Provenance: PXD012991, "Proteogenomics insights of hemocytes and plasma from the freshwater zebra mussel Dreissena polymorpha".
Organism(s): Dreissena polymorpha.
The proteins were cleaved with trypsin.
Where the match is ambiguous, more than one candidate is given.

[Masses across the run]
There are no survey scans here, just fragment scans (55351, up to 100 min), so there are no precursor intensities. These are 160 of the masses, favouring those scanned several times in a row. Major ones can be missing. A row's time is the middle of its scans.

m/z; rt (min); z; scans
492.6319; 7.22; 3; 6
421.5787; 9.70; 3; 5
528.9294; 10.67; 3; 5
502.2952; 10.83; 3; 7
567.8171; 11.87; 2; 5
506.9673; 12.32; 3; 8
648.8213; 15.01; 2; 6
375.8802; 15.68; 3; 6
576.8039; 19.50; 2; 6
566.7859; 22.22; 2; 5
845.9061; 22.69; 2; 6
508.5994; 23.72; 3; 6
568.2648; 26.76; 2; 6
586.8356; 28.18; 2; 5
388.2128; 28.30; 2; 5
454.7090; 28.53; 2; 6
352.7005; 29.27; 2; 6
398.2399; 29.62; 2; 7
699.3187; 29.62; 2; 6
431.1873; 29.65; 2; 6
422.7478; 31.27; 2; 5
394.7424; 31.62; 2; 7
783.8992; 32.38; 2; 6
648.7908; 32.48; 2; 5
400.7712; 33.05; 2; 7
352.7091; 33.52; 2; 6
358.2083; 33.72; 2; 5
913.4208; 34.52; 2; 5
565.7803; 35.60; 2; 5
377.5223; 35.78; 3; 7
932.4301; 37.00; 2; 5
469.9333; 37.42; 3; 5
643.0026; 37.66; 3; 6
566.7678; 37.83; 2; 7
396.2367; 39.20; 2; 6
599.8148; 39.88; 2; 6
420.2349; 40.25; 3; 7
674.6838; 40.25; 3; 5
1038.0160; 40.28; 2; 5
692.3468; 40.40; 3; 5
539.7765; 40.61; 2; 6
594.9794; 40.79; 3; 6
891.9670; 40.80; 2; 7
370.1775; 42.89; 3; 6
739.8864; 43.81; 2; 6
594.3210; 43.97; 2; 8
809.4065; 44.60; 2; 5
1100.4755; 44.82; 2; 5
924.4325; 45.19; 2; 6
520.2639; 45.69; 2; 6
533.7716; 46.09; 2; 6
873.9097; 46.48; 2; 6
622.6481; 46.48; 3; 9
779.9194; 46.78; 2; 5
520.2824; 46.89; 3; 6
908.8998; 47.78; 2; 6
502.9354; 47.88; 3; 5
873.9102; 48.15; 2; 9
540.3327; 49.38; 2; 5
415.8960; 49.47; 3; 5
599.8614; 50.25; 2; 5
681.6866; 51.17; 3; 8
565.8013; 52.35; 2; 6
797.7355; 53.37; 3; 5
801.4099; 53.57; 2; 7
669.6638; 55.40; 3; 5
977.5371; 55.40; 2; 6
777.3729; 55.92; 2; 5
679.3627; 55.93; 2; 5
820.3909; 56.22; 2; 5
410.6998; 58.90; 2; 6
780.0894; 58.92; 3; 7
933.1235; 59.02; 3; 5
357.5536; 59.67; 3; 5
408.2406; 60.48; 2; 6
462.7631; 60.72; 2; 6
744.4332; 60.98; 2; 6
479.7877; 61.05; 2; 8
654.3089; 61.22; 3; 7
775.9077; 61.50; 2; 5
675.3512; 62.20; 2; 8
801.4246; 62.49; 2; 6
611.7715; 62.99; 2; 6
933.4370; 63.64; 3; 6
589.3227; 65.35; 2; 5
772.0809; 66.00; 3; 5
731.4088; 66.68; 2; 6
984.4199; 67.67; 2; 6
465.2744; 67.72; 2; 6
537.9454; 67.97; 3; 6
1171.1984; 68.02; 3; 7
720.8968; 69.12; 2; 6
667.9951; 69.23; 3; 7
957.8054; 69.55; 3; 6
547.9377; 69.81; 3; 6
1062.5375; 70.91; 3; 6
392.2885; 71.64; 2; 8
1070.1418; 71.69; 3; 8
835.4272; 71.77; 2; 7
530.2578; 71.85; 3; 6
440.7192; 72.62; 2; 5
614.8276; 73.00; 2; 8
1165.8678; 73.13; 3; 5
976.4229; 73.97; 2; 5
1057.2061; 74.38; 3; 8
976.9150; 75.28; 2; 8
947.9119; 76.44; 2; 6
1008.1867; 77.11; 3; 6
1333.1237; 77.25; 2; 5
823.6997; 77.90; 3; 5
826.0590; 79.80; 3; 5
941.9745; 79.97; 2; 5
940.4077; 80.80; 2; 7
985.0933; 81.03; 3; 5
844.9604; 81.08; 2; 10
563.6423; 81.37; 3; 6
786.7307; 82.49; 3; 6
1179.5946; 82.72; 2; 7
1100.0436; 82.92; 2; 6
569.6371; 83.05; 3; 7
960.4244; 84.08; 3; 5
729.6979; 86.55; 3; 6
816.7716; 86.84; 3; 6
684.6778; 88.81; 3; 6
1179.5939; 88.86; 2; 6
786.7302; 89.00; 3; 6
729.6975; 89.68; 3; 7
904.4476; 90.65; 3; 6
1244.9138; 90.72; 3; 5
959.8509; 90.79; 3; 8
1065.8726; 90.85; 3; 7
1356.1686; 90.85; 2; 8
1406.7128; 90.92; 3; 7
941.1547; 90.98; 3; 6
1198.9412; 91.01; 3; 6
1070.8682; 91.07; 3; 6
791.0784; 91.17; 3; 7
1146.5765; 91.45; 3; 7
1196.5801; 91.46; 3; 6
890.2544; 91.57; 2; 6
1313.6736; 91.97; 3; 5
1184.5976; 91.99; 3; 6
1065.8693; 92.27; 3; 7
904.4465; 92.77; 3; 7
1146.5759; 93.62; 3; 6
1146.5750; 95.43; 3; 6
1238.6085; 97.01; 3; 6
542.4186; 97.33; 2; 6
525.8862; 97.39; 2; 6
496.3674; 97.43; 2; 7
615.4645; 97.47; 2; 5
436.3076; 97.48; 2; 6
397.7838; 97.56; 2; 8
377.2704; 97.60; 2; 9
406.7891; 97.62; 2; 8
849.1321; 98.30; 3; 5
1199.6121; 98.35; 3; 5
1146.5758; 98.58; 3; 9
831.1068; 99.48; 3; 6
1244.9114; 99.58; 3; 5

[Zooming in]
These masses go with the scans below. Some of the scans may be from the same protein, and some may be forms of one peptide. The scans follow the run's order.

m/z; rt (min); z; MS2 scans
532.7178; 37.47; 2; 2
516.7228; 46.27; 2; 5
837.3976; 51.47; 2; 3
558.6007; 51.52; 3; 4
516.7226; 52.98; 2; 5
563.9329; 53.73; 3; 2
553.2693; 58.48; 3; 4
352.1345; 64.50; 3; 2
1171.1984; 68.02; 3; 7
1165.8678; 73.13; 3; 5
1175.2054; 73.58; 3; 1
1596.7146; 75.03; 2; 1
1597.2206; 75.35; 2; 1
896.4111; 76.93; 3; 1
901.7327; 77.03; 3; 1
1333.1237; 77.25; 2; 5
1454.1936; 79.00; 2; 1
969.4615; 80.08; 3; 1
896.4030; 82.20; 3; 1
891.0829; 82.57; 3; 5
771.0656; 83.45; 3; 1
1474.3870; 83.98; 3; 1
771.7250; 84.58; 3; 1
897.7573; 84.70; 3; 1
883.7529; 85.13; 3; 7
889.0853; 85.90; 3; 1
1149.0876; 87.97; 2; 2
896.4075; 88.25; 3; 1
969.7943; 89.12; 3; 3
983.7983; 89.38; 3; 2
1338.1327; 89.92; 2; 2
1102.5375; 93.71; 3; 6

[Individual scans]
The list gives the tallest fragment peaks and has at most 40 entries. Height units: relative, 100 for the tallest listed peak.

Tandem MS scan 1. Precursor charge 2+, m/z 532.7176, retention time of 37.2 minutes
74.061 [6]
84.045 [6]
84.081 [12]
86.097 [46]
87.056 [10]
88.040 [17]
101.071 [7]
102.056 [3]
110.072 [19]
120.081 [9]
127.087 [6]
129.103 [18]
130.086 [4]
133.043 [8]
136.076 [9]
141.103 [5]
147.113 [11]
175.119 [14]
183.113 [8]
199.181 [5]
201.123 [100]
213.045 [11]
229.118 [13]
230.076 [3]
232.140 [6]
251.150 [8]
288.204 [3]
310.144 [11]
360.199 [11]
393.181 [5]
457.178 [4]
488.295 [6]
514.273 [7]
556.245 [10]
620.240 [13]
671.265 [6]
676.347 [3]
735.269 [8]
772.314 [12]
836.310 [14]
Match: DLTDYM(ox)M(diox)K, 0.90
Protein: Actin (DPMN_090958, A0A9D4QYS5)
Identified fragments: y1+ +K at 147.113 | y2+ +M(diox) at 310.144 | y3+ +M(ox) at 457.178 | y4+ +Y at 620.240 | y5+ +D at 735.269 | y6+ +T at 836.310 | b2+ +DL at 229.118 | y1-H2O+ at 129.103 | y1-NH3+ at 130.086 | y3-CH4SO+ at 393.181 | y4-CH4SO+ at 556.245 | y5-CH4SO+ at 671.265 | y6-CH4SO+ at 772.314 | a1+ at 88.040 | a2+ at 201.123 | Imm-T at 74.061 | Imm-K-NH3 at 84.081 | Imm-L/I at 86.097 | Imm-Y at 136.076

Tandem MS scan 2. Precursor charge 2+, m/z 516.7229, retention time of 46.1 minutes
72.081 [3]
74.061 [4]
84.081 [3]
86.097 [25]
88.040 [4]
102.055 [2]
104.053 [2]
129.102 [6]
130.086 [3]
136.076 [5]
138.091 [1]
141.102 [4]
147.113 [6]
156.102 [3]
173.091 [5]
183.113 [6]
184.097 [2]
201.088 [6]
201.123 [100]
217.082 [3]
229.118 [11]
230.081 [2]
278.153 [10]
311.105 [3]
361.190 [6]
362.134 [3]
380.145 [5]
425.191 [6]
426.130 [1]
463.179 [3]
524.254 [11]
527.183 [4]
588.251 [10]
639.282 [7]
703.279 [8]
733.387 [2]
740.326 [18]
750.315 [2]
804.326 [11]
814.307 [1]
Relative to scan 1, the neutral mass is about 31.99 Da lighter. Shared peaks include scan 1's b2+ and y1+. Moved by the same mass: that scan's y2+ to 278.153, y3+ to 425.191, y4+ to 588.251, y5+ to 703.279, y6+ to 804.326.
Match: DLTDYM(ox)MK, 0.95
Protein: Actin (DPMN_090958, A0A9D4QYS5)
Identified fragments: y1+ +K at 147.113 | y2+ +M at 278.153 | y3+ +M(ox) at 425.191 | y4+ +Y at 588.251 | y5+ +D at 703.279 | y6+ +T at 804.326 | b2+ +DL at 229.118 | y1-H2O+ at 129.102 | y1-NH3+ at 130.086 | y3-CH4SO+ at 361.190 | y4-CH4SO+ at 524.254 | y5-CH4SO+ at 639.282 | y6-CH4SO+ at 740.326 | a1+ at 88.040 | a2+ at 201.123 | int TD at 217.082 | int YM(ox) at 311.105 | int TDY-H2O at 362.134 | int TDY at 380.145 | int DYM(ox) at 426.130 | int TDYM(ox) at 527.183 | Imm-T at 74.061 | Imm-K-NH3 at 84.081 | Imm-L/I at 86.097 | Imm-M at 104.053 | Imm-Y at 136.076

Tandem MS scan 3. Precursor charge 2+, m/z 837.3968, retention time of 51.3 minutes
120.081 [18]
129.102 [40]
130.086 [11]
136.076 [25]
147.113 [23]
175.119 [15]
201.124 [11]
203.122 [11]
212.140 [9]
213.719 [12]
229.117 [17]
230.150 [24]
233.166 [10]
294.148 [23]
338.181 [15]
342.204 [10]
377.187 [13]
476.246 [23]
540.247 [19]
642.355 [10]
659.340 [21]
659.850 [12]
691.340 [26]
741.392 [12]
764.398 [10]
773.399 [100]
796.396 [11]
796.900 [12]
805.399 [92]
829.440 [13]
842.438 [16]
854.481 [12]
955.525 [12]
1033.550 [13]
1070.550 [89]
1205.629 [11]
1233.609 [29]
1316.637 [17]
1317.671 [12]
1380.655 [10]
Match: LDLAGRDLTDYM(ox)M(ox)K, 0.99
Protein: Actin (DPMN_090958, A0A9D4QYS5)
Identified fragments: y1+ +K at 147.113 | y2+ +M(ox) at 294.148 | b2+ +LD at 229.117 | b3+ +L at 342.204 | b7+ at 741.392 | b8+ +L at 854.481 | b9+ +T at 955.525 | b10+ +D at 1070.550 | b11+ +Y at 1233.609 | b12+ +M(ox) at 1380.655 | y1-H2O+ at 129.102 | y1-NH3+ at 130.086 | y2-CH4SO+ at 230.150 | y3-CH4SO+ at 377.187 | y4-CH4SO+ at 540.247 | a2+ at 201.124 | parent-CH4SO++ at 805.399 | Imm-Y at 136.076

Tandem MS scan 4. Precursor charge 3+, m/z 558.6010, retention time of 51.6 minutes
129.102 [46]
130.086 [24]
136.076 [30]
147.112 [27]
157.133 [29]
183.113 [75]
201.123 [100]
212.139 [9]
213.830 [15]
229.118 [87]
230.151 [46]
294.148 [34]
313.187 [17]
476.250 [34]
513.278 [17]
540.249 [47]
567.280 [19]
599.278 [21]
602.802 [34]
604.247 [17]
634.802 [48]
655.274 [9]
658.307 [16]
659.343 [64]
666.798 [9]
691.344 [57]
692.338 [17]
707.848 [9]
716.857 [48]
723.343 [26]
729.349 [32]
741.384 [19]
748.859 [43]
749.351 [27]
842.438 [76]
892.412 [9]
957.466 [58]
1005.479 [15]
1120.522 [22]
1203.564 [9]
The same neutral mass as scan 3, at another charge and at about the same time. Shared peaks include scan 3's b2+, b7+, y1+ and y2+.
Match: LDLAGRDLTDYM(ox)M(ox)K, 0.90
Protein: Actin (DPMN_090958, A0A9D4QYS5)
Identified fragments: y1+ +K at 147.112 | y2+ +M(ox) at 294.148 | y4+ +YM(ox) at 604.247 | y11++ at 666.798 | y12++ +L at 723.343 | b2+ +LD at 229.118 | b7+ at 741.384 | y1-H2O+ at 129.102 | y1-NH3+ at 130.086 | y2-CH4SO+ at 230.151 | y4-CH4SO+ at 540.249 | y5-CH4SO+ at 655.274 | y11-CH4SO++ at 634.802 | y12-CH4SO++ at 691.344 | a2+ at 201.123 | Imm-Y at 136.076

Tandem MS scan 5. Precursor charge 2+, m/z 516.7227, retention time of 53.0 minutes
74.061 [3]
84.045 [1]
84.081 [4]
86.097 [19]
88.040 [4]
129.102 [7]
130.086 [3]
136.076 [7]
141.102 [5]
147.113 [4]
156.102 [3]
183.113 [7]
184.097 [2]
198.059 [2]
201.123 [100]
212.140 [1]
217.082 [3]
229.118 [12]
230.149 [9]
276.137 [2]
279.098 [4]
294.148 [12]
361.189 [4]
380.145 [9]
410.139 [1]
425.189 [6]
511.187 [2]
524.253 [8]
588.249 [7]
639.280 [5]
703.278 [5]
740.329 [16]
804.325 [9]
Same precursor as scan 2, but 7 min later. A modification may sit on another residue here, which would move the fragments between the two sites. Shared peaks include scan 2's b2+, y1+, y3+, y4+, y5+ and y6+.
Match: DLTDYMM(ox)K, 0.99
Protein: Actin (DPMN_090958, A0A9D4QYS5)
Identified fragments: y1+ +K at 147.113 | y2+ +M(ox) at 294.148 | y3+ +M at 425.189 | y4+ +Y at 588.249 | y5+ +D at 703.278 | y6+ +T at 804.325 | b2+ +DL at 229.118 | y1-H2O+ at 129.102 | y1-NH3+ at 130.086 | y2-CH4SO+ at 230.149 | y2-H2O+ at 276.137 | y3-CH4SO+ at 361.189 | y4-CH4SO+ at 524.253 | y5-CH4SO+ at 639.280 | y6-CH4SO+ at 740.329 | a1+ at 88.040 | a2+ at 201.123 | int TD at 217.082 | int DY at 279.098 | int TDY at 380.145 | int DYM at 410.139 | int TDYM at 511.187 | Imm-T at 74.061 | Imm-K-NH3 at 84.081 | Imm-L/I at 86.097 | Imm-Y at 136.076

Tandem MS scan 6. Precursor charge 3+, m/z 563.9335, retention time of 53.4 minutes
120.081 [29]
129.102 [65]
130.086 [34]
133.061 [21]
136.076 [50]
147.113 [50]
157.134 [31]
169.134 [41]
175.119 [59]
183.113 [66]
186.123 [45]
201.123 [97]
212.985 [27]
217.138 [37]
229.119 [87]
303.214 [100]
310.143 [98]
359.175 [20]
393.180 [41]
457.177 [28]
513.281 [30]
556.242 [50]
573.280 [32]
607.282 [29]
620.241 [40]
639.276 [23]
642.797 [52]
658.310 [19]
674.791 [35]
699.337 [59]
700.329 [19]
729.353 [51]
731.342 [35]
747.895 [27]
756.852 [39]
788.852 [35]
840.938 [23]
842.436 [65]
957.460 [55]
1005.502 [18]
Compared with scan 4, this peptide measures about 16.00 Da heavier. Shared peaks include that scan's b2+ and y1+. Moved by the same mass, divided by the ion's charge: that scan's y2+ to 310.143, y4+ to 620.241, y11++ to 674.791, y12++ to 731.342.
Match: LDLAGRDLTDYM(ox)M(diox)K, 0.90
Protein: Actin (DPMN_090958, A0A9D4QYS5)
Identified fragments: y1+ +K at 147.113 | y2+ +M(diox) at 310.143 | y3+ +M(ox) at 457.177 | y4+ +Y at 620.241 | y10++ at 639.276 | y11++ +A at 674.791 | y12++ +L at 731.342 | y13++ +D at 788.852 | b2+ +LD at 229.119 | y1-H2O+ at 129.102 | y1-NH3+ at 130.086 | y3-CH4SO+ at 393.180 | y4-CH4SO+ at 556.242 | y10-CH4SO++ at 607.282 | y11-CH4SO++ at 642.797 | y12-CH4SO++ at 699.337 | y13-CH4SO++ at 756.852 | a2+ at 201.123 | Imm-Y at 136.076

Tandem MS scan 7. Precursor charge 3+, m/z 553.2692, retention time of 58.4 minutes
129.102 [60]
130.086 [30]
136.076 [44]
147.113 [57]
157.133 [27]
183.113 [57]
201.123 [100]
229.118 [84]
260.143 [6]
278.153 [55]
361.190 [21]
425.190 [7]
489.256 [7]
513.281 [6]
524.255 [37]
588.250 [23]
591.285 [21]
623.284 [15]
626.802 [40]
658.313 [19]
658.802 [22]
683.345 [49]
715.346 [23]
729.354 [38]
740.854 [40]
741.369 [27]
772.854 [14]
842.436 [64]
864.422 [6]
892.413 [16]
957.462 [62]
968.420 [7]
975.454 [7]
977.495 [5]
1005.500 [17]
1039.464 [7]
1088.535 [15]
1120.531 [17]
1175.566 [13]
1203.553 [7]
Compared with scan 3, the neutral mass is about 15.99 Da lighter. Shared peaks include scan 3's b2+ and y1+. Shifted by that mass: that scan's y2+ to 278.153.
Match: LDLAGRDLTDYM(ox)MK, 0.95
Protein: Actin (DPMN_090958, A0A9D4QYS5)
Identified fragments: y1+ +K at 147.113 | y2+ +M at 278.153 | y3+ +M(ox) at 425.190 | y4+ +Y at 588.250 | y10++ at 623.284 | y11++ +A at 658.802 | y12++ +L at 715.346 | y13++ +D at 772.854 | b2+ +LD at 229.118 | y1-H2O+ at 129.102 | y1-NH3+ at 130.086 | y2-H2O+ at 260.143 | y3-CH4SO+ at 361.190 | y4-CH4SO+ at 524.255 | y10-CH4SO++ at 591.285 | y11-CH4SO++ at 626.802 | y12-CH4SO++ at 683.345 | y13-CH4SO++ at 740.854 | a2+ at 201.123 | Imm-Y at 136.076

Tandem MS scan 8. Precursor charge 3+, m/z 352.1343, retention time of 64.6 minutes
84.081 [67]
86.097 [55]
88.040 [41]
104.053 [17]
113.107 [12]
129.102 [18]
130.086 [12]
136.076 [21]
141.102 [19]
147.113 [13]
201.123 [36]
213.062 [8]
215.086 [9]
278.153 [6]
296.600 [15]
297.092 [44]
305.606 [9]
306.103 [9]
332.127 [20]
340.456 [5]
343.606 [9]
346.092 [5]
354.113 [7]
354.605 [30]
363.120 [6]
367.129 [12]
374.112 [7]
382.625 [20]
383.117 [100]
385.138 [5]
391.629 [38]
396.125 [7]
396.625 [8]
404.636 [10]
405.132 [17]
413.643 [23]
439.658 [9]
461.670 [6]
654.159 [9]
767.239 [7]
Compared with scan 7, the neutral mass is about 603.40 Da lighter. Recurring here: that scan's y1+ and y2+. Shifted by that mass, divided by the ion's charge: that scan's y12++ to 413.643 (y6++ here).
Match: DLTDYMMK with a calcium ion in place of two protons (+37.947 Da); the site is not settled, 0.90
Protein: Actin (DPMN_090958, A0A9D4QYS5)
Identified fragments: y1+ +K at 147.113 | y2+ +M at 278.153 | y5++ +D(ca)YM at 363.120 | y6++ +T at 413.643 | y1-H2O+ at 129.102 | y1-NH3+ at 130.086 | y5-H2O++ at 354.113 | y5-NH3++ at 354.605 | y6-H2O++ at 404.636 | y6-NH3++ at 405.132 | y7-NH3++ at 461.670 | a1+ at 88.040 | a2+ at 201.123 | Imm-K-NH3 at 84.081 | Imm-L/I at 86.097 | Imm-M at 104.053 | Imm-Y at 136.076

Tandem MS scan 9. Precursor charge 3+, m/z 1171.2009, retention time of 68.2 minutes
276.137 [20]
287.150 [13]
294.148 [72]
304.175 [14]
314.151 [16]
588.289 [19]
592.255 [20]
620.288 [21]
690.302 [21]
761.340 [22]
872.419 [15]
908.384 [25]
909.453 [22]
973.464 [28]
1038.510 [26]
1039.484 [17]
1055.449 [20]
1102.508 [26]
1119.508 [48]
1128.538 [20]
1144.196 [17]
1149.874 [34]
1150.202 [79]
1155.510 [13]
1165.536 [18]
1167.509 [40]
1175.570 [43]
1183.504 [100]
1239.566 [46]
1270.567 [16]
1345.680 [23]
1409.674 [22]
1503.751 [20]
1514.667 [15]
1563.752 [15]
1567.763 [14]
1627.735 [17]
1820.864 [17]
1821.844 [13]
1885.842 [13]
Match: unidentified

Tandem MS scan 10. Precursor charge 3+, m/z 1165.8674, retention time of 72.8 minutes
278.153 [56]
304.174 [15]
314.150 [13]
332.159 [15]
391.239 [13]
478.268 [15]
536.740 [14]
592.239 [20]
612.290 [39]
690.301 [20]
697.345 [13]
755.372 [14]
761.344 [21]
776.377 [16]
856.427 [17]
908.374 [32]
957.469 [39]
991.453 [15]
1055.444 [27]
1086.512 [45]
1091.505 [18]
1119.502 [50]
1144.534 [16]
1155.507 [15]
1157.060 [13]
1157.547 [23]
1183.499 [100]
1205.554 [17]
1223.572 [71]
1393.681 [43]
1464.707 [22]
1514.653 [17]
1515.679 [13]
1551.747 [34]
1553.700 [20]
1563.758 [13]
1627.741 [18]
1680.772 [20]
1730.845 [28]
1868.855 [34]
Match: not identified

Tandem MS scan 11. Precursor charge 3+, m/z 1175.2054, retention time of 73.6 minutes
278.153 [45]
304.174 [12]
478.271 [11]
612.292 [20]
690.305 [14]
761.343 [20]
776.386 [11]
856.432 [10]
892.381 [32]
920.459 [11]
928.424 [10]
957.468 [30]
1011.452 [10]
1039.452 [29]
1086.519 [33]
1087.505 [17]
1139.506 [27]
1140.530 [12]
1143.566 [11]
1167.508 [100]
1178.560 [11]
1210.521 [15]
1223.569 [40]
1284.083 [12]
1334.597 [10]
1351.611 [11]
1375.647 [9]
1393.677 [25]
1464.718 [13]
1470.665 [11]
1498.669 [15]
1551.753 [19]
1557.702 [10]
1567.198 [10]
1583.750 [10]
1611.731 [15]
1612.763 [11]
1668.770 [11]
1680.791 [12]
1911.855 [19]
Match: FRC(cam)PEAMFQPSFLGME(co2)SAGIHETTYNSIMK, 0.85
Protein: Actin (DPMN_090958, A0A9D4QYS5)
Identified fragments: y2+ +MK at 278.153 | y4+ +SI at 478.271 | y7+ +TYN at 856.432 | y8+ +T at 957.468 | y9+ +E at 1086.519 | y10+ +H at 1223.569 | y10++ at 612.292 | y12+ +GI at 1393.677 | y13+ +A at 1464.718 | y14+ +S at 1551.753 | y14++ at 776.386 | y16++ +ME(co2) at 928.424 | b2+ +FR at 304.174 | b5+ +C(cam)PE at 690.305 | b6+ +A at 761.343 | b7+ +M at 892.381 | b8+ +F at 1039.452 | b9+ +Q at 1167.508 | b11+ +PS at 1351.611 | b12+ +F at 1498.669 | b13+ +L at 1611.731 | b14+ +G at 1668.770 | b22++ at 1284.083 | b23++ +T at 1334.597 | b27++ at 1567.198 | y12-H2O+ at 1375.647 | b21-H2O++ at 1210.521 | a8+ at 1011.452 | a12+ at 1470.665 | a13+ at 1583.750

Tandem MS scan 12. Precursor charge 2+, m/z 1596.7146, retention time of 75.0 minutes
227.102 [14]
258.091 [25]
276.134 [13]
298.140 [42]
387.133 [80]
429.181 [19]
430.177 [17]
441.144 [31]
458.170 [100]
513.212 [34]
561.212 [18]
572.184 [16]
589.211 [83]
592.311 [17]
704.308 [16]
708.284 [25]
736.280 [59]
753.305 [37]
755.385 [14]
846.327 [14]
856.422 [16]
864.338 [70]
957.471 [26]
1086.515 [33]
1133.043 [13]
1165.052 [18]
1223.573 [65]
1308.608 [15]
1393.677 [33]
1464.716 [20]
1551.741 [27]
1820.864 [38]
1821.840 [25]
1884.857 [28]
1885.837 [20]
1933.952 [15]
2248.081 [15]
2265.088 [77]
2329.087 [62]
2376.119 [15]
Compared with scan 11, the neutral mass is about 331.18 Da lighter. Recurring here: scan 11's y7+, y8+, y9+, y10+, y12+, y13+ and y14+.
Match: C(cam)PEAMFQPSFLGM(ox)ESAGIHETTYNSIMK, 0.99
Protein: Actin (DPMN_090958, A0A9D4QYS5)
Identified fragments: y5+ at 592.311 | y7+ +TY at 856.422 | y8+ +T at 957.471 | y9+ +E at 1086.515 | y10+ +H at 1223.573 | y12+ +GI at 1393.677 | y13+ +A at 1464.716 | y14+ +S at 1551.741 | y17+ +GM(ox)E at 1884.857 | y21+ at 2329.087 | y21++ at 1165.052 | b2+ +C(cam)P at 258.091 | b3+ +E at 387.133 | b4+ +A at 458.170 | b5+ +M at 589.211 | b6+ +F at 736.280 | b7+ +Q at 864.338 | y21-CH4SO+ at 2265.088 | y21-CH4SO++ at 1133.043 | b7-H2O+ at 846.327 | a4+ at 430.177 | a6+ at 708.284 | int PE at 227.102 | int FQ at 276.134 | int PEA at 298.140 | int PEAM at 429.181 | int PEAMFQ at 704.308

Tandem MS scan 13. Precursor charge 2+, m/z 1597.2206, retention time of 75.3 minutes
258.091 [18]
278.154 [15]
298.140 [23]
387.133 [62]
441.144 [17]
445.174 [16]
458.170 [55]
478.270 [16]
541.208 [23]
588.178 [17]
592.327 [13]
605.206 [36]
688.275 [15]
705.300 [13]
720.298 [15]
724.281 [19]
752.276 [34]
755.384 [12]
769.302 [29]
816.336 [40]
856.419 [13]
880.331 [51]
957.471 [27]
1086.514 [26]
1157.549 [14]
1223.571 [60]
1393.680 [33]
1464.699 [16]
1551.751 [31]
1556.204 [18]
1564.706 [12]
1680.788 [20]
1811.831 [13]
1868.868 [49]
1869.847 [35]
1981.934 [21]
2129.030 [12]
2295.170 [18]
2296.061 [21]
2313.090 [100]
Match: C(cam)PEAM(ox)FQPSFLGMESAGIHETTYNSIMK with an M+1 precursor, 0.98
Protein: Actin (DPMN_090958, A0A9D4QYS5)
Identified fragments: y2+ +MK at 278.154 | y4+ +SI at 478.270 | y7+ +TYN at 856.419 | y8+ +T at 957.471 | y9+ +E at 1086.514 | y10+ +H at 1223.571 | y12+ +GI at 1393.680 | y14+ +SA at 1551.751 | y15+ +E at 1680.788 | y16+ +M at 1811.831 | y17+ +G at 1868.868 | y18+ +L at 1981.934 | y21+ +PSF at 2313.090 | b2+ +C(cam)P at 258.091 | b3+ +E at 387.133 | b4+ +A at 458.170 | b5+ +M(ox) at 605.206 | b6+ +F at 752.276 | b7+ +Q at 880.331 | y21-NH3+ at 2296.061 | b5-CH4SO+ at 541.208 | b6-CH4SO+ at 688.275 | b7-CH4SO+ at 816.336 | a6+ at 724.281 | parent-CH4SO++ at 1564.706 | int PEA at 298.140 | int PEAM(ox) at 445.174 | int PEAM(ox)FQ at 720.298

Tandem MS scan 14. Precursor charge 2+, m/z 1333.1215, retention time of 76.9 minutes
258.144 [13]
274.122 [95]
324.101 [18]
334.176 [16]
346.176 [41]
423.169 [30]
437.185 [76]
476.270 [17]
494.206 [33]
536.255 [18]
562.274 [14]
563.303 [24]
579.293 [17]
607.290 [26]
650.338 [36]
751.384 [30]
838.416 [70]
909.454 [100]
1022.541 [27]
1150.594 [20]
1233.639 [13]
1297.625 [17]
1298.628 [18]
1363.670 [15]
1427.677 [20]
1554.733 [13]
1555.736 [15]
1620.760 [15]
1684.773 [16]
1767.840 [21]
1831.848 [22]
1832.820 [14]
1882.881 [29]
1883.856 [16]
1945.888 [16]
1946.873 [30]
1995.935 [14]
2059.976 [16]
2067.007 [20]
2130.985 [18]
Match: LC(cam)YVALDFEQEM(ox)QIASTSSSLEK, 0.99
Protein: Actin (DPMN_090958, A0A9D4QYS5)
Identified fragments: y4+ at 476.270 | y5+ +S at 563.303 | y6+ +S at 650.338 | y7+ +T at 751.384 | y8+ +S at 838.416 | y9+ +A at 909.454 | y10+ +I at 1022.541 | y11+ +Q at 1150.594 | y12+ +M(ox) at 1297.625 | y14+ +QE at 1554.733 | y17+ +DFE at 1945.888 | b2+ +LC(cam) at 274.122 | b3+ +Y at 437.185 | b4+ +V at 536.255 | b5+ +A at 607.290 | y2-H2O+ at 258.144 | y12-CH4SO+ at 1233.639 | a5+ at 579.293 | int C(cam)Y at 324.101 | int YVA at 334.176 | int C(cam)YV at 423.169 | int C(cam)YVA at 494.206 | y12+ 13C at 1298.628 | y14+ 13C at 1555.736

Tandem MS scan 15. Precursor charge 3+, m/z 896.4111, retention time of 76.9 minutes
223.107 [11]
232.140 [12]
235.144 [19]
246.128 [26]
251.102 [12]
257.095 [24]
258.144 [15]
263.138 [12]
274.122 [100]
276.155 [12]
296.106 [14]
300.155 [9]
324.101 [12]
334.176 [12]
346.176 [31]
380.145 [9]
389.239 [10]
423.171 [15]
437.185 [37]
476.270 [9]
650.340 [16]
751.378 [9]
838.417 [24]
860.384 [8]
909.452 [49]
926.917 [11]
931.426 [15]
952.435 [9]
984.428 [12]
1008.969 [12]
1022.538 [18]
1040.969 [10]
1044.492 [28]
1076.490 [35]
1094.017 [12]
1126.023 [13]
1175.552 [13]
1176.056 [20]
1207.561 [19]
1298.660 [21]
Relative to scan 14, this peptide measures about 21.98 Da heavier. Shared peaks include that scan's b2+, b3+, y4+, y6+, y7+, y8+, y9+ and y10+.
Match: LC(cam)YVALDFEQEM(ox)QIASTSSSLEK, carrying a sodium ion in place of a proton (+21.982 Da) at an undetermined site, 0.90
Protein: Actin (DPMN_090958, A0A9D4QYS5)
Identified fragments: y2+ +EK at 276.155 | y3+ +L at 389.239 | y4+ +S at 476.270 | y6+ +SS at 650.340 | y7+ +T at 751.378 | y8+ +S at 838.417 | y9+ +A at 909.452 | y10+ +I at 1022.538 | y16++ at 926.917 | y17++ +D at 984.428 | y18++ +L at 1040.969 | y19++ +A at 1076.490 | y20++ +V at 1126.023 | y21++ +Y at 1207.561 | b2+ +LC(cam) at 274.122 | b3+ +Y at 437.185 | y2-H2O+ at 258.144 | y17-CH4SO++ at 952.435 | y18-CH4SO++ at 1008.969 | y19-CH4SO++ at 1044.492 | y21-CH4SO++ at 1175.552 | a2+ at 246.128 | int YV-CO at 235.144 | int YV at 263.138 | int C(cam)Y-CO at 296.106 | int ALD at 300.155 | int C(cam)Y at 324.101 | int YVA at 334.176 | int C(cam)YV at 423.171 | y21-CH4SO++ 13C at 1176.056

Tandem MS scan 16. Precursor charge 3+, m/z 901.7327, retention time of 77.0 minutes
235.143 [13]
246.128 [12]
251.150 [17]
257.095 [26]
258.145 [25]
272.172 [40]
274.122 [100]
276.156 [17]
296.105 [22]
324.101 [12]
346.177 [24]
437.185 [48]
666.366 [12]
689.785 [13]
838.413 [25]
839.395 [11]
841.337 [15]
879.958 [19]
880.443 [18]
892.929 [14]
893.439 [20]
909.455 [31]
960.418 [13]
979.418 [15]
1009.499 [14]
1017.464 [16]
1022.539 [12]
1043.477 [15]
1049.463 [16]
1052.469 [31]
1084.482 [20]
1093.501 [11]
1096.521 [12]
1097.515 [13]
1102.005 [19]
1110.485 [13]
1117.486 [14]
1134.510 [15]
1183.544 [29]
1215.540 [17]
Match: LC(cam)YVALDFEQEM(ox)QIASTSSSLEK and a calcium ion in place of two protons (+37.947 Da), position not fixed by the fragments, 0.40
Protein: Actin (DPMN_090958, A0A9D4QYS5), if the peptide is right
Identified fragments: y2+ +EK at 276.156 | y8+ at 838.413 | y9+ +A at 909.455 | y10+ +I at 1022.539 | y19++ at 1084.482 | y21++ +YV at 1215.540 | b2+ +LC(cam) at 274.122 | b3+ +Y at 437.185 | y2-H2O+ at 258.145 | y19-CH4SO++ at 1052.469 | y21-CH4SO++ at 1183.544 | a2+ at 246.128

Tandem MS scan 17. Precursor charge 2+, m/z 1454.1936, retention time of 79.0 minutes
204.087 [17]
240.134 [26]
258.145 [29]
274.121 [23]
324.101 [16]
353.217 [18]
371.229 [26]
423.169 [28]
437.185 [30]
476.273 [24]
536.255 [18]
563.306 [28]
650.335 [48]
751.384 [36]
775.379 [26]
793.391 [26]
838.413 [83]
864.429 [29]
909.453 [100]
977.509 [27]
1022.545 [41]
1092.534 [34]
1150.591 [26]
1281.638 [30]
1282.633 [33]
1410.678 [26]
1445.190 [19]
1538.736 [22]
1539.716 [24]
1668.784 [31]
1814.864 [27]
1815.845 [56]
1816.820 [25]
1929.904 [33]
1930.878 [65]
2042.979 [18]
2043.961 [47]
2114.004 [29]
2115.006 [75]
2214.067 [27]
Match: EKLC(cam)YVALDFEQEMQIASTSSSLEK with an M+1 precursor, 0.55; or EKLC(cam)YVALDFEQ(deam)EMQIASTSSSLEK, 0.35
Deamidation and a 13C precursor both add about 1 Da.
Protein: Actin (DPMN_090958, A0A9D4QYS5)
Identified fragments, taking the likeliest candidate: y4+ at 476.273 | y5+ +S at 563.306 | y6+ +S at 650.335 | y7+ +T at 751.384 | y8+ +S at 838.413 | y9+ +A at 909.453 | y10+ +I at 1022.545 | y11+ +Q at 1150.591 | y12+ +M at 1281.638 | y13+ +E at 1410.678 | y14+ +Q at 1538.736 | y16+ +FE at 1814.864 | y17+ +D at 1929.904 | y18+ +L at 2042.979 | y19+ +A at 2114.004 | b2+ +EK at 258.145 | b3+ +L at 371.229 | b6+ +C(cam)YV at 793.391 | b7+ +A at 864.429 | b8+ +L at 977.509 | b9+ +D at 1092.534 | b2-H2O+ at 240.134 | b3-H2O+ at 353.217 | b6-H2O+ at 775.379 | parent-NH3++ at 1445.190 | int LC(cam) at 274.121 | int C(cam)Y at 324.101 | int C(cam)YV at 423.169 | int LC(cam)Y at 437.185 | int LC(cam)YV at 536.255 | y12+ 13C at 1282.633 | y19+ 13C at 2115.006

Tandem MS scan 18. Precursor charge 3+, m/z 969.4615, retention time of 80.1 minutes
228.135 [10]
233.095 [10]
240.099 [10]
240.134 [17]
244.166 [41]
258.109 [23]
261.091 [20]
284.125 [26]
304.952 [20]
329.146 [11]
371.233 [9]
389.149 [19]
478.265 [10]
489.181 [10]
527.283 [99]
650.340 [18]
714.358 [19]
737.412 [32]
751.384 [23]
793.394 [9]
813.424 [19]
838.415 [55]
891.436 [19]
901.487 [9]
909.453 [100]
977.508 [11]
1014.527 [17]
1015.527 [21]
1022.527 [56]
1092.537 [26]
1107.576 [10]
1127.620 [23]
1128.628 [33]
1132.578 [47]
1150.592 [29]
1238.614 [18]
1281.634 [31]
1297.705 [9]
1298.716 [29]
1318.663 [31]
Against scan 14, the neutral mass is about 241.13 Da heavier. Recurring here: scan 14's y6+, y7+, y8+, y9+, y10+ and y11+.
Match: EKLC(cam)YVALDFEQEMQIASTSSSLEK, 0.90
Protein: Actin (DPMN_090958, A0A9D4QYS5)
Identified fragments: y6+ at 650.340 | y7+ +T at 751.384 | y8+ +S at 838.415 | y9+ +A at 909.453 | y10+ +I at 1022.527 | y11+ +Q at 1150.592 | y12+ +M at 1281.634 | b3+ +EKL at 371.233 | b6+ +C(cam)YV at 793.394 | b8+ +AL at 977.508 | b9+ +D at 1092.537 | y9-H2O+ at 891.436 | y11-H2O+ at 1132.578 | b2-H2O+ at 240.134 | int EM-CO at 233.095 | int EQ-H2O at 240.099 | int EQ at 258.109 | int EM at 261.091 | int QEM at 389.149

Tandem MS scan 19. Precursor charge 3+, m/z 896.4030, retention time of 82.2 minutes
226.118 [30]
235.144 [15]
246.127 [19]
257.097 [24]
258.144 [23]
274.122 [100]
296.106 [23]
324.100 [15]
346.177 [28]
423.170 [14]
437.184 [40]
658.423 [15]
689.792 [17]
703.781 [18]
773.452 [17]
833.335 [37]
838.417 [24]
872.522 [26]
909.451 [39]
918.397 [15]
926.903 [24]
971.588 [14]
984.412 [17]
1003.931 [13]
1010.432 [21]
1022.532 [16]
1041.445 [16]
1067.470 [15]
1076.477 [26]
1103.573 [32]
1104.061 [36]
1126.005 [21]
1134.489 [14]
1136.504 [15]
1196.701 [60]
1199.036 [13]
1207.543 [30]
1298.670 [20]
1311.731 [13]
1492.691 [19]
Match: LC(cam)YVALDFEQEMQIASTSSSLEK plus a calcium ion in place of two protons (+37.947 Da), site not determined, 0.40
Protein: Actin (DPMN_090958, A0A9D4QYS5), if the peptide is right
Identified fragments: y8+ at 838.417 | y9+ +A at 909.451 | y10+ +I at 1022.532 | y17++ at 984.412 | y19++ +AL at 1076.477 | y20++ +V at 1126.005 | y21++ +Y at 1207.543 | b2+ +LC(cam) at 274.122 | b3+ +Y at 437.184 | y2-H2O+ at 258.144 | y19-H2O++ at 1067.470 | y21-NH3++ at 1199.036 | a2+ at 246.127 | int C(cam)YV at 423.170

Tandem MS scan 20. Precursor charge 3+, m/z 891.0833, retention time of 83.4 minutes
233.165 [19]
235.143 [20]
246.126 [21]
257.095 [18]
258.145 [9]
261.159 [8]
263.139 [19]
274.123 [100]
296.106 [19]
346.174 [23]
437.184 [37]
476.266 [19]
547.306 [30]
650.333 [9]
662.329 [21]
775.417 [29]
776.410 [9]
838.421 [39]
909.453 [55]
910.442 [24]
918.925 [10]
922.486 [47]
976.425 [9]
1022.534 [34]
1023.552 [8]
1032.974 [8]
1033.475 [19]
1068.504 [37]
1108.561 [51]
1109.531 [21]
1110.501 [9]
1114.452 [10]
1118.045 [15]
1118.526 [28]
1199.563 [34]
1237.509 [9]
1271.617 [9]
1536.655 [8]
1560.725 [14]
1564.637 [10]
Compared with scan 15, this peptide measures about 15.98 Da lighter. Shared peaks include scan 15's b2+, b3+, y4+, y6+, y8+, y9+ and y10+. Shifted by that mass, divided by the ion's charge: scan 15's y16++ to 918.925, y17++ to 976.425, y18++ to 1032.974, y19++ to 1068.504, y20++ to 1118.045.
Match: LC(cam)YVALDFEQEMQIASTSSSLEK + a sodium ion in place of a proton (+21.982 Da) (site open), 0.90
Protein: Actin (DPMN_090958, A0A9D4QYS5)
Identified fragments: y4+ at 476.266 | y6+ +SS at 650.333 | y8+ +ST at 838.421 | y9+ +A at 909.453 | y10+ +I at 1022.534 | y14+ at 1560.725 | y16++ +FE at 918.925 | y17++ +D at 976.425 | y18++ +L at 1032.974 | y19++ +A at 1068.504 | y20++ +V at 1118.045 | y21++ +Y at 1199.563 | b2+ +LC(cam) at 274.123 | b3+ +Y at 437.184 | y2-H2O+ at 258.145 | y20-NH3++ at 1109.531 | a2+ at 246.126 | int YV-CO at 235.143 | int YV at 263.139 | y18++ 13C at 1033.475

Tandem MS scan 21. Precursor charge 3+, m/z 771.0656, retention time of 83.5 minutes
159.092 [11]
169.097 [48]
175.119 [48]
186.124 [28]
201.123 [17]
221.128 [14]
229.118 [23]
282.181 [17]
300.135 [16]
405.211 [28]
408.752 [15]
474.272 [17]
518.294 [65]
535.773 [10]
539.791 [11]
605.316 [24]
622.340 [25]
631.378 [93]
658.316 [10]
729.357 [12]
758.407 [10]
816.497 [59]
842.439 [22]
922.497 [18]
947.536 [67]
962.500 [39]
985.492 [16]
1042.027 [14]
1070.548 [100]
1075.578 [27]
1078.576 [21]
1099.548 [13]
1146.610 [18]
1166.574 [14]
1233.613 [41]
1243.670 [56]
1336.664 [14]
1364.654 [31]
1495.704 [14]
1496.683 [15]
Relative to scan 4, the neutral mass is about 637.39 Da heavier. The peaks in common include that scan's b2+. Shifted by that mass, divided by the ion's charge: scan 4's y11++ to 985.492 (y16++ here), y12++ to 1042.027 (y17++ here).
Match: LDLAGRDLTDYMMK(cam)ILTER, 0.90
Protein: Actin (DPMN_090958, A0A9D4QYS5)
Identified fragments: y1+ +R at 175.119 | y3+ +TE at 405.211 | y4+ +L at 518.294 | y5+ +I at 631.378 | y6+ +K(cam) at 816.497 | y6++ at 408.752 | y7+ +M at 947.536 | y7++ at 474.272 | y8+ +M at 1078.576 | y8++ at 539.791 | y11++ +TDY at 729.357 | y16++ at 985.492 | y17++ +L at 1042.027 | y18++ +D at 1099.548 | b2+ +LD at 229.118 | b10+ at 1070.548 | b10++ at 535.773 | b11+ +Y at 1233.613 | b12+ +M at 1364.654 | b13+ +M at 1495.704 | a2+ at 201.123 | a12+ at 1336.664

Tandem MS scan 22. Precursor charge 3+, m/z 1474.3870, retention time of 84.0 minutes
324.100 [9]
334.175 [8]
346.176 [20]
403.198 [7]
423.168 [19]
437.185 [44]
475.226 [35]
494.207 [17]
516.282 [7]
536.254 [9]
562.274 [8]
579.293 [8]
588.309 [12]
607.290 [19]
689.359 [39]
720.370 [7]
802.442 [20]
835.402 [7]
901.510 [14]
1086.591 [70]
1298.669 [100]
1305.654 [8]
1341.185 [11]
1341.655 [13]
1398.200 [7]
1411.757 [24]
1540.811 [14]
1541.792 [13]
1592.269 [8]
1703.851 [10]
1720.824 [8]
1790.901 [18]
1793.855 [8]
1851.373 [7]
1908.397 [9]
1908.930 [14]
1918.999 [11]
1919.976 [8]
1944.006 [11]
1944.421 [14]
Compared with scan 20, the neutral mass is about 1749.91 Da heavier. The peaks in common include scan 20's b3+. Moved by the same mass, divided by the ion's charge: that scan's y16++ to 1793.855 (y32++ here), y17++ to 1851.373 (y33++ here).
Match: LC(cam)YVALDFEQEMQIASTSSSLEKSYELPDGQVITIGNER, 0.90
Protein: Actin (DPMN_090958, A0A9D4QYS5)
Identified fragments: y4+ at 475.226 | y5+ +I at 588.309 | y6+ +T at 689.359 | y7+ +I at 802.442 | y8+ +V at 901.510 | y10+ +GQ at 1086.591 | y12+ +PD at 1298.669 | y13+ +L at 1411.757 | y14+ +E at 1540.811 | y15+ +Y at 1703.851 | y16+ +S at 1790.901 | y17+ +K at 1918.999 | y24++ at 1305.654 | y25++ +A at 1341.185 | y32++ at 1793.855 | y33++ +D at 1851.373 | b3+ +LC(cam)Y at 437.185 | b4+ +V at 536.254 | b5+ +A at 607.290 | b6+ +L at 720.370 | b7+ +D at 835.402 | b34-H2O++ at 1908.397 | a5+ at 579.293 | int C(cam)Y at 324.100 | int YVA at 334.175 | int C(cam)YV at 423.168 | int C(cam)YVA at 494.207

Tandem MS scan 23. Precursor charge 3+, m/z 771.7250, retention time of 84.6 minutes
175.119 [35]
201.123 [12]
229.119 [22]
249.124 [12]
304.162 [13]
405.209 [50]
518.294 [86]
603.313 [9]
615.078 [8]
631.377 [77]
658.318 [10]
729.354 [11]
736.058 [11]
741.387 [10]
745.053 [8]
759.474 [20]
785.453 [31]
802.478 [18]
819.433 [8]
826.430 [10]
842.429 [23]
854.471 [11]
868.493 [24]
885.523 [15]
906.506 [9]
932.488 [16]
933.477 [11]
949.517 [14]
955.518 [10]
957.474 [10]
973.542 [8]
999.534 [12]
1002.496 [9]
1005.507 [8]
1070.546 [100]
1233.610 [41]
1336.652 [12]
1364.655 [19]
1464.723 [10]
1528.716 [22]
Relative to scan 21, the neutral mass is about 1.98 Da heavier. The peaks in common include scan 21's b2+, b10+, b11+, b12+, y1+, y3+, y4+ and y5+. Shifted by that mass: scan 21's y7+ to 949.517.
Match: LDLAGRDLTDYMM(ox)K(carb)ILTER, 0.90
Protein: Actin (DPMN_090958, A0A9D4QYS5)
Identified fragments: y1+ +R at 175.119 | y2+ +E at 304.162 | y3+ +T at 405.209 | y4+ +L at 518.294 | y5+ +I at 631.377 | y6+ +K(carb) at 802.478 | y7+ +M(ox) at 949.517 | b2+ +LD at 229.119 | b7+ at 741.387 | b8+ +L at 854.471 | b9+ +T at 955.518 | b10+ +D at 1070.546 | b11+ +Y at 1233.610 | b12+ +M at 1364.655 | b17++ at 1005.507 | y6-NH3+ at 785.453 | y7-NH3+ at 932.488 | a2+ at 201.123 | a12+ at 1336.652

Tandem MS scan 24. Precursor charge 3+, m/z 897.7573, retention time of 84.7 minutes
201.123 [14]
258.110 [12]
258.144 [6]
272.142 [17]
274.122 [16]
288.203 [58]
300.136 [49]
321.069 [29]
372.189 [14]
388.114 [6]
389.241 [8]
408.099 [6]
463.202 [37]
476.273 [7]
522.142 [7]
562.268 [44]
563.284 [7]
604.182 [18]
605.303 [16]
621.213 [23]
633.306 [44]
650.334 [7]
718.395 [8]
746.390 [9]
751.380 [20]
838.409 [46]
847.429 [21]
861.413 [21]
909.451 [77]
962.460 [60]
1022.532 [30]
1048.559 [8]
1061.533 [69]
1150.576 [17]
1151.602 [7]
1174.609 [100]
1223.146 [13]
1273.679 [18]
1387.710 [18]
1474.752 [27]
Against scan 14, this peptide measures about 26.02 Da heavier. Recurring here: that scan's y4+, y6+, y7+, y8+, y9+, y10+ and y11+. Shifted by that mass: that scan's b2+ to 300.136, b3+ to 463.202, b4+ to 562.268, b5+ to 633.306.
Match: (+26)-LC(cam)YVALDFEQEM(ox)QIASTSSSLEK, 0.90
Protein: Actin (DPMN_090958, A0A9D4QYS5)
Identified fragments: y3+ +LEK at 389.241 | y4+ +S at 476.273 | y6+ +SS at 650.334 | y7+ +T at 751.380 | y8+ +S at 838.409 | y9+ +A at 909.451 | y10+ +I at 1022.532 | y11+ +Q at 1150.576 | b2+ +(+26)-LC(cam) at 300.136 | b3+ +Y at 463.202 | b4+ +V at 562.268 | b5+ +A at 633.306 | b6+ +L at 746.390 | b7+ +D at 861.413 | y2-H2O+ at 258.144 | a2+ at 272.142 | a6+ at 718.395 | int SL at 201.123 | int EQ at 258.110

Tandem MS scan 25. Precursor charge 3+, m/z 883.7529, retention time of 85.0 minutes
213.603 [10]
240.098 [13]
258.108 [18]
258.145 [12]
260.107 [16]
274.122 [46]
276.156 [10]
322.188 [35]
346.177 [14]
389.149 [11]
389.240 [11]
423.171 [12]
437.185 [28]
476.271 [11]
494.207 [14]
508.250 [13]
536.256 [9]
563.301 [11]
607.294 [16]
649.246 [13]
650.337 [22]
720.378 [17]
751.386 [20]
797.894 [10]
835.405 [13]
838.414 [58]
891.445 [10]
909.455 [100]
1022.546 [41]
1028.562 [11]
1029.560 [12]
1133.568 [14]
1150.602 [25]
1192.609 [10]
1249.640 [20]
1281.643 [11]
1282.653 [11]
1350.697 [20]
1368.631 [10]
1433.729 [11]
Compared with scan 14, this peptide measures about 15.99 Da lighter. The peaks in common include that scan's y4+, y5+, y6+, y7+, y8+, y9+, y10+ and y11+. Moved by the same mass: scan 14's y12+ to 1281.643.
Match: LC(cam)YVALDFEQEMQIASTSSSLEK, 0.99
Protein: Actin (DPMN_090958, A0A9D4QYS5)
Identified fragments: y2+ +EK at 276.156 | y3+ +L at 389.240 | y4+ +S at 476.271 | y5+ +S at 563.301 | y6+ +S at 650.337 | y7+ +T at 751.386 | y8+ +S at 838.414 | y9+ +A at 909.455 | y10+ +I at 1022.546 | y11+ +Q at 1150.602 | y12+ +M at 1281.643 | b2+ +LC(cam) at 274.122 | b3+ +Y at 437.185 | b4+ +V at 536.256 | b5+ +A at 607.294 | b6+ +L at 720.378 | b7+ +D at 835.405 | b11+ at 1368.631 | y2-H2O+ at 258.145 | y9-H2O+ at 891.445 | y11-NH3+ at 1133.568 | int EQ-H2O at 240.098 | int EQ at 258.108 | int MQ at 260.107 | int QEM at 389.149 | int C(cam)YV at 423.171 | int C(cam)YVA at 494.207 | y12+ 13C at 1282.653

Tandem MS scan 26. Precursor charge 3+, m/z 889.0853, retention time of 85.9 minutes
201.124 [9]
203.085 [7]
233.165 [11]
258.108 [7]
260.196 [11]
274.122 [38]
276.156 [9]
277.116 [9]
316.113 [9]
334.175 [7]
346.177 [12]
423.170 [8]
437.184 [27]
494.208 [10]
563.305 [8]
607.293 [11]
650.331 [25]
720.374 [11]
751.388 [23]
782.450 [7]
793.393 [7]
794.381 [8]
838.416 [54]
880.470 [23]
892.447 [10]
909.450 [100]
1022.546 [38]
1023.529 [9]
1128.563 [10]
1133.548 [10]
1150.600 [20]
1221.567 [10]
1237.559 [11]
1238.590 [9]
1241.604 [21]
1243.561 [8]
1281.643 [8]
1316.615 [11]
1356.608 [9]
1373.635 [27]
The same neutral mass as scan 14, at another charge, but 9 min later. Recurring here: scan 14's b5+, y5+, y6+, y7+, y8+, y9+, y10+ and y11+.
Match: LC(cam)YVALDFEQEM(ox)QIASTSSSLEK, 0.99
Protein: Actin (DPMN_090958, A0A9D4QYS5)
Identified fragments: y2+ +EK at 276.156 | y5+ +SSL at 563.305 | y6+ +S at 650.331 | y7+ +T at 751.388 | y8+ +S at 838.416 | y9+ +A at 909.450 | y10+ +I at 1022.546 | y11+ +Q at 1150.600 | b2+ +LC(cam) at 274.122 | b3+ +Y at 437.184 | b5+ +VA at 607.293 | b6+ +L at 720.374 | b10-H2O+ at 1221.567 | int SL at 201.124 | int EQ at 258.108 | int FE at 277.116 | int YVA at 334.175 | int C(cam)YV at 423.170 | int C(cam)YVA at 494.208

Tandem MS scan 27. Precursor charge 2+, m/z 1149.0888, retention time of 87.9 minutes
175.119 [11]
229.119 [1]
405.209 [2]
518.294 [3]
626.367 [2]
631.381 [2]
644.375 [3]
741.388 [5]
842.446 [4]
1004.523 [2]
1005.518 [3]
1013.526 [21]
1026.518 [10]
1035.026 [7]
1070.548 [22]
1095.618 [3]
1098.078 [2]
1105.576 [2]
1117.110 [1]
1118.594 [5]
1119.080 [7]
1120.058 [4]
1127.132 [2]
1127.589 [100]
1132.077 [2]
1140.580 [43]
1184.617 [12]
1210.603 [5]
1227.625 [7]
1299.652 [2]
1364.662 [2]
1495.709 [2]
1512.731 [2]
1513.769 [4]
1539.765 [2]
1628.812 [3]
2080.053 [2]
Against scan 21, this peptide measures about 14.01 Da lighter. Recurring here: that scan's b2+, b10+, b12+, b13+, y1+, y3+, y4+ and y5+. Shifted by that mass, divided by the ion's charge: that scan's y17++ to 1035.026.
Match: LDLAGRDLTDYMMK(carb)ILTER, 0.90
Protein: Actin (DPMN_090958, A0A9D4QYS5)
Identified fragments: y1+ +R at 175.119 | y3+ +TE at 405.209 | y4+ +L at 518.294 | y5+ +I at 631.381 | y9+ at 1227.625 | y17++ at 1035.026 | b2+ +LD at 229.119 | b6+ at 626.367 | b7+ +D at 741.388 | b10+ +LTD at 1070.548 | b12+ +YM at 1364.662 | b13+ +M at 1495.709 | y9-NH3+ at 1210.603 | y12-NH3+ at 1539.765 | y17-NH3++ at 1026.518 | parent-NH3++ at 1140.580

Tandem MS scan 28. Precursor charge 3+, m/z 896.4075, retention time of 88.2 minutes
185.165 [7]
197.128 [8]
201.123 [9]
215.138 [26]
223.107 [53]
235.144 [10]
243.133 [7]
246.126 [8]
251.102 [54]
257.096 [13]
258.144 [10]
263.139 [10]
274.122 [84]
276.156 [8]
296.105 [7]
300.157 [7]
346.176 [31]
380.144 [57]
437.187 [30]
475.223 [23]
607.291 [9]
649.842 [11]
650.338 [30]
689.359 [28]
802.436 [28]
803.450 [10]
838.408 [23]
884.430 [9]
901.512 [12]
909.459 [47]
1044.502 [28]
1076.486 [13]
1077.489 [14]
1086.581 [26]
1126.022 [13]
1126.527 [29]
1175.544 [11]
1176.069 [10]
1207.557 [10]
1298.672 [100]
Match: LC(cam)YVALDFEQEMQIASTSSSLEK plus a potassium ion in place of a proton (+37.956 Da), site not determined, 0.40
Protein: Actin (DPMN_090958, A0A9D4QYS5), if the peptide is right
Identified fragments: y2+ +EK at 276.156 | y6+ at 650.338 | y8+ +ST at 838.408 | y9+ +A at 909.459 | y19++ at 1076.486 | y20++ +V at 1126.022 | y21++ +Y at 1207.557 | b2+ +LC(cam) at 274.122 | b3+ +Y at 437.187 | b5+ +VA at 607.291 | y2-H2O+ at 258.144 | a2+ at 246.126 | y20++ 13C at 1126.527

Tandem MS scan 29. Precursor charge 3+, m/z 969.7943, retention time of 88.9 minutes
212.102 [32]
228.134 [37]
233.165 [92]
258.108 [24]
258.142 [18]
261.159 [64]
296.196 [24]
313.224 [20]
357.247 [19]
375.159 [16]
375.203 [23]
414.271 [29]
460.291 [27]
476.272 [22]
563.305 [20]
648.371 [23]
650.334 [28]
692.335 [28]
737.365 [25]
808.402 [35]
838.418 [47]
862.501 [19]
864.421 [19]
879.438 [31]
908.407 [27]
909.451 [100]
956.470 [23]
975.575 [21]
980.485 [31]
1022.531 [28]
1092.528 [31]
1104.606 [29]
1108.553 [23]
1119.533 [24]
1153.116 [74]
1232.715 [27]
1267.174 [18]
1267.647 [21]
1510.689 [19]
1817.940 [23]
Match: EKLC(cam)YVALDFEQ(deam)EMQIASTSSSLEK, 0.40; or EKLC(cam)YVALDFEQEMQ(deam)IASTSSSLEK, 0.25; or EKLC(cam)YVALDFEQEMQIASTSSSLEK with an M+1 precursor, 0.20
Protein: Actin (DPMN_090958, A0A9D4QYS5)
Identified fragments, taking the likeliest candidate: y4+ at 476.272 | y5+ +S at 563.305 | y6+ +S at 650.334 | y8+ +ST at 838.418 | y9+ +A at 909.451 | y10+ +I at 1022.531 | y16++ at 908.407 | b2+ +EK at 258.142 | b7+ at 864.421 | b9+ +LD at 1092.528

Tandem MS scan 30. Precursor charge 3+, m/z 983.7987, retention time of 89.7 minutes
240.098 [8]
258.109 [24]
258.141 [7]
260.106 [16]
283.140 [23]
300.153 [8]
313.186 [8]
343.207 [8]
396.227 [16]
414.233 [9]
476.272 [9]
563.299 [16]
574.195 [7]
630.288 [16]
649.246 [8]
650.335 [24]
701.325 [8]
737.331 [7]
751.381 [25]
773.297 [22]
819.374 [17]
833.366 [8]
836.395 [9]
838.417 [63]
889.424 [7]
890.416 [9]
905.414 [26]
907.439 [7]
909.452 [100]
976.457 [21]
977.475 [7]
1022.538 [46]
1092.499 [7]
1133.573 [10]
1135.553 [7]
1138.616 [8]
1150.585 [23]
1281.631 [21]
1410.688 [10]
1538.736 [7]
Against scan 18, the neutral mass is about 43.01 Da heavier. Recurring here: scan 18's y6+, y7+, y8+, y9+, y10+, y11+ and y12+. Shifted by that mass: scan 18's b6+ to 836.395, b9+ to 1135.553.
Match: EK(carb)LC(cam)YVALDFEQEMQIASTSSSLEK, 0.90
Protein: Actin (DPMN_090958, A0A9D4QYS5)
Identified fragments: y4+ at 476.272 | y5+ +S at 563.299 | y6+ +S at 650.335 | y7+ +T at 751.381 | y8+ +S at 838.417 | y9+ +A at 909.452 | y10+ +I at 1022.538 | y11+ +Q at 1150.585 | y12+ +M at 1281.631 | y13+ +E at 1410.688 | y14+ +Q at 1538.736 | b3+ +EK(carb)L at 414.233 | b5+ +C(cam)Y at 737.331 | b6+ +V at 836.395 | b7+ +A at 907.439 | b9+ +LD at 1135.553 | y2-H2O+ at 258.141 | y11-NH3+ at 1133.573 | b2-H2O+ at 283.140 | b3-H2O+ at 396.227 | b6-NH3+ at 819.374 | b7-H2O+ at 889.424 | b7-NH3+ at 890.416 | int EQ-H2O at 240.098 | int EQ at 258.109 | int MQ at 260.106 | int ALD at 300.153 | int QIA at 313.186

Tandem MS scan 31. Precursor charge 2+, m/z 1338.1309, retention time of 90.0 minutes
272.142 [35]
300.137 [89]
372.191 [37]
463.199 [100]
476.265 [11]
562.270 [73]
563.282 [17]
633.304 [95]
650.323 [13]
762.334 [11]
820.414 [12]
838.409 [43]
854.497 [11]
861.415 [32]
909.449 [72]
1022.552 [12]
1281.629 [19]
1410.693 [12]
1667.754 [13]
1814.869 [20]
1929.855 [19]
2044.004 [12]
Against scan 24, the neutral mass is about 16.00 Da lighter. Recurring here: that scan's b4+, b5+, b7+, y4+, y6+, y8+, y9+ and y10+.
Match: (+26)-LC(cam)YVALDFEQEMQIASTSSSLEK, 0.90
Protein: Actin (DPMN_090958, A0A9D4QYS5)
Identified fragments: y4+ at 476.265 | y6+ +SS at 650.323 | y8+ +ST at 838.409 | y9+ +A at 909.449 | y10+ +I at 1022.552 | y12+ +MQ at 1281.629 | y13+ +E at 1410.693 | y15+ +EQ at 1667.754 | y16+ +F at 1814.869 | y17+ +D at 1929.855 | b2+ +(+26)-LC(cam) at 300.137 | b3+ +Y at 463.199 | b4+ +V at 562.270 | b5+ +A at 633.304 | b7+ +LD at 861.415 | y8-H2O+ at 820.414 | a2+ at 272.142

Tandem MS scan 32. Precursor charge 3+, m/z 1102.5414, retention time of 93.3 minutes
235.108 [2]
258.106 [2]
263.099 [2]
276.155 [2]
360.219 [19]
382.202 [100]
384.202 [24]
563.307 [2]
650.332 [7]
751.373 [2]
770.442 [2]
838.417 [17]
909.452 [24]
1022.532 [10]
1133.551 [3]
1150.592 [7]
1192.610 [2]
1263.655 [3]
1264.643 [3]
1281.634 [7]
Match: DIK(carb)EKLC(cam)YVALDFEQEMQIASTSSSLEK, 0.20; or DIKEK(carb)LC(cam)YVALDFEQEMQIASTSSSLEK, 0.20
The fragments leave the site open.
Protein: Actin (DPMN_090958, A0A9D4QYS5), if the peptide is right
Identified fragments, taking the likeliest candidate: y2+ +EK at 276.155 | y5+ +SSL at 563.307 | y6+ +S at 650.332 | y7+ +T at 751.373 | y8+ +S at 838.417 | y9+ +A at 909.452 | y10+ +I at 1022.532 | y11+ +Q at 1150.592 | y12+ +M at 1281.634 | b6+ at 770.442 | b9+ +C(cam)YV at 1192.610 | b10+ +A at 1263.655 | y11-NH3+ at 1133.551 | b3-H2O+ at 382.202 | int EQ at 258.106

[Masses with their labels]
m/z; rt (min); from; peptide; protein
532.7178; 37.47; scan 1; DLTDYM(ox)M(diox)K; Actin (A0A9D4QYS5)
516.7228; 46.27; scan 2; DLTDYM(ox)MK; Actin (A0A9D4QYS5)
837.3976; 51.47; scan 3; LDLAGRDLTDYM(ox)M(ox)K; Actin (A0A9D4QYS5)
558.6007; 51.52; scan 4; LDLAGRDLTDYM(ox)M(ox)K; Actin (A0A9D4QYS5)
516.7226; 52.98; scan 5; DLTDYMM(ox)K; Actin (A0A9D4QYS5)
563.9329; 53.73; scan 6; LDLAGRDLTDYM(ox)M(diox)K; Actin (A0A9D4QYS5)
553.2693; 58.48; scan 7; LDLAGRDLTDYM(ox)MK; Actin (A0A9D4QYS5)
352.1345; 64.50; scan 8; DLTDYMMK plus a calcium ion in place of two protons (+37.947 Da), site not determined; Actin (A0A9D4QYS5)
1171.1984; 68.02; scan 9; unlabelled; -
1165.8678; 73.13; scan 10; unlabelled; -
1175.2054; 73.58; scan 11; FRC(cam)PEAMFQPSFLGME(co2)SAGIHETTYNSIMK; Actin (A0A9D4QYS5)
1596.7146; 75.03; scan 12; C(cam)PEAMFQPSFLGM(ox)ESAGIHETTYNSIMK; Actin (A0A9D4QYS5)
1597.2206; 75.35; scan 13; C(cam)PEAM(ox)FQPSFLGMESAGIHETTYNSIMK with an M+1 precursor; Actin (A0A9D4QYS5)
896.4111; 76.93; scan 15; LC(cam)YVALDFEQEM(ox)QIASTSSSLEK plus a sodium ion in place of a proton (+21.982 Da), site not determined; Actin (A0A9D4QYS5)
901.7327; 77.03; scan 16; LC(cam)YVALDFEQEM(ox)QIASTSSSLEK with a calcium ion in place of two protons (+37.947 Da); the site is not settled (only a guess); Actin (A0A9D4QYS5), if the peptide is right
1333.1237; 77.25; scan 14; LC(cam)YVALDFEQEM(ox)QIASTSSSLEK; Actin (A0A9D4QYS5)
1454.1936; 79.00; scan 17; EKLC(cam)YVALDFEQEMQIASTSSSLEK with an M+1 precursor (uncertain); Actin (A0A9D4QYS5)
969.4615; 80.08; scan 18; EKLC(cam)YVALDFEQEMQIASTSSSLEK; Actin (A0A9D4QYS5)
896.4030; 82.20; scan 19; LC(cam)YVALDFEQEMQIASTSSSLEK with a calcium ion in place of two protons (+37.947 Da); the site is not settled (only a guess); Actin (A0A9D4QYS5), if the peptide is right
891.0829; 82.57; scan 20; LC(cam)YVALDFEQEMQIASTSSSLEK, carrying a sodium ion in place of a proton (+21.982 Da) at an undetermined site; Actin (A0A9D4QYS5)
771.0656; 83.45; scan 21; LDLAGRDLTDYMMK(cam)ILTER; Actin (A0A9D4QYS5)
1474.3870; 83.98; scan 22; LC(cam)YVALDFEQEMQIASTSSSLEKSYELPDGQVITIGNER; Actin (A0A9D4QYS5)
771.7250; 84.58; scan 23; LDLAGRDLTDYMM(ox)K(carb)ILTER; Actin (A0A9D4QYS5)
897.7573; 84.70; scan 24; (+26)-LC(cam)YVALDFEQEM(ox)QIASTSSSLEK; Actin (A0A9D4QYS5)
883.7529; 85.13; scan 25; LC(cam)YVALDFEQEMQIASTSSSLEK; Actin (A0A9D4QYS5)
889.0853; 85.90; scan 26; LC(cam)YVALDFEQEM(ox)QIASTSSSLEK; Actin (A0A9D4QYS5)
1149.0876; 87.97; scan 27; LDLAGRDLTDYMMK(carb)ILTER; Actin (A0A9D4QYS5)
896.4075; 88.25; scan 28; LC(cam)YVALDFEQEMQIASTSSSLEK, carrying a potassium ion in place of a proton (+37.956 Da) at an undetermined site (only a guess); Actin (A0A9D4QYS5), if the peptide is right
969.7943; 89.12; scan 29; EKLC(cam)YVALDFEQ(deam)EMQIASTSSSLEK (modification uncertain); Actin (A0A9D4QYS5)
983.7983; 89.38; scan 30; EK(carb)LC(cam)YVALDFEQEMQIASTSSSLEK; Actin (A0A9D4QYS5)
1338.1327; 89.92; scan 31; (+26)-LC(cam)YVALDFEQEMQIASTSSSLEK; Actin (A0A9D4QYS5)
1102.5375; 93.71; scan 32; DIK(carb)EKLC(cam)YVALDFEQEMQIASTSSSLEK (only a guess); Actin (A0A9D4QYS5), if the peptide is right

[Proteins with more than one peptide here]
- Scans 1, 2, 3, 4, 5, 6, 7, 8, 11, 12, 13, 14, 15, 17, 18, 20, 21, 22, 23, 24, 25, 26, 27, 29, 30 and 31: 8 peptides of Actin (DPMN_090958, A0A9D4QYS5). These scans cover residues 179-197 and 215-285 of its 376 residues. Scans 16, 19, 28 and 32 may belong here too.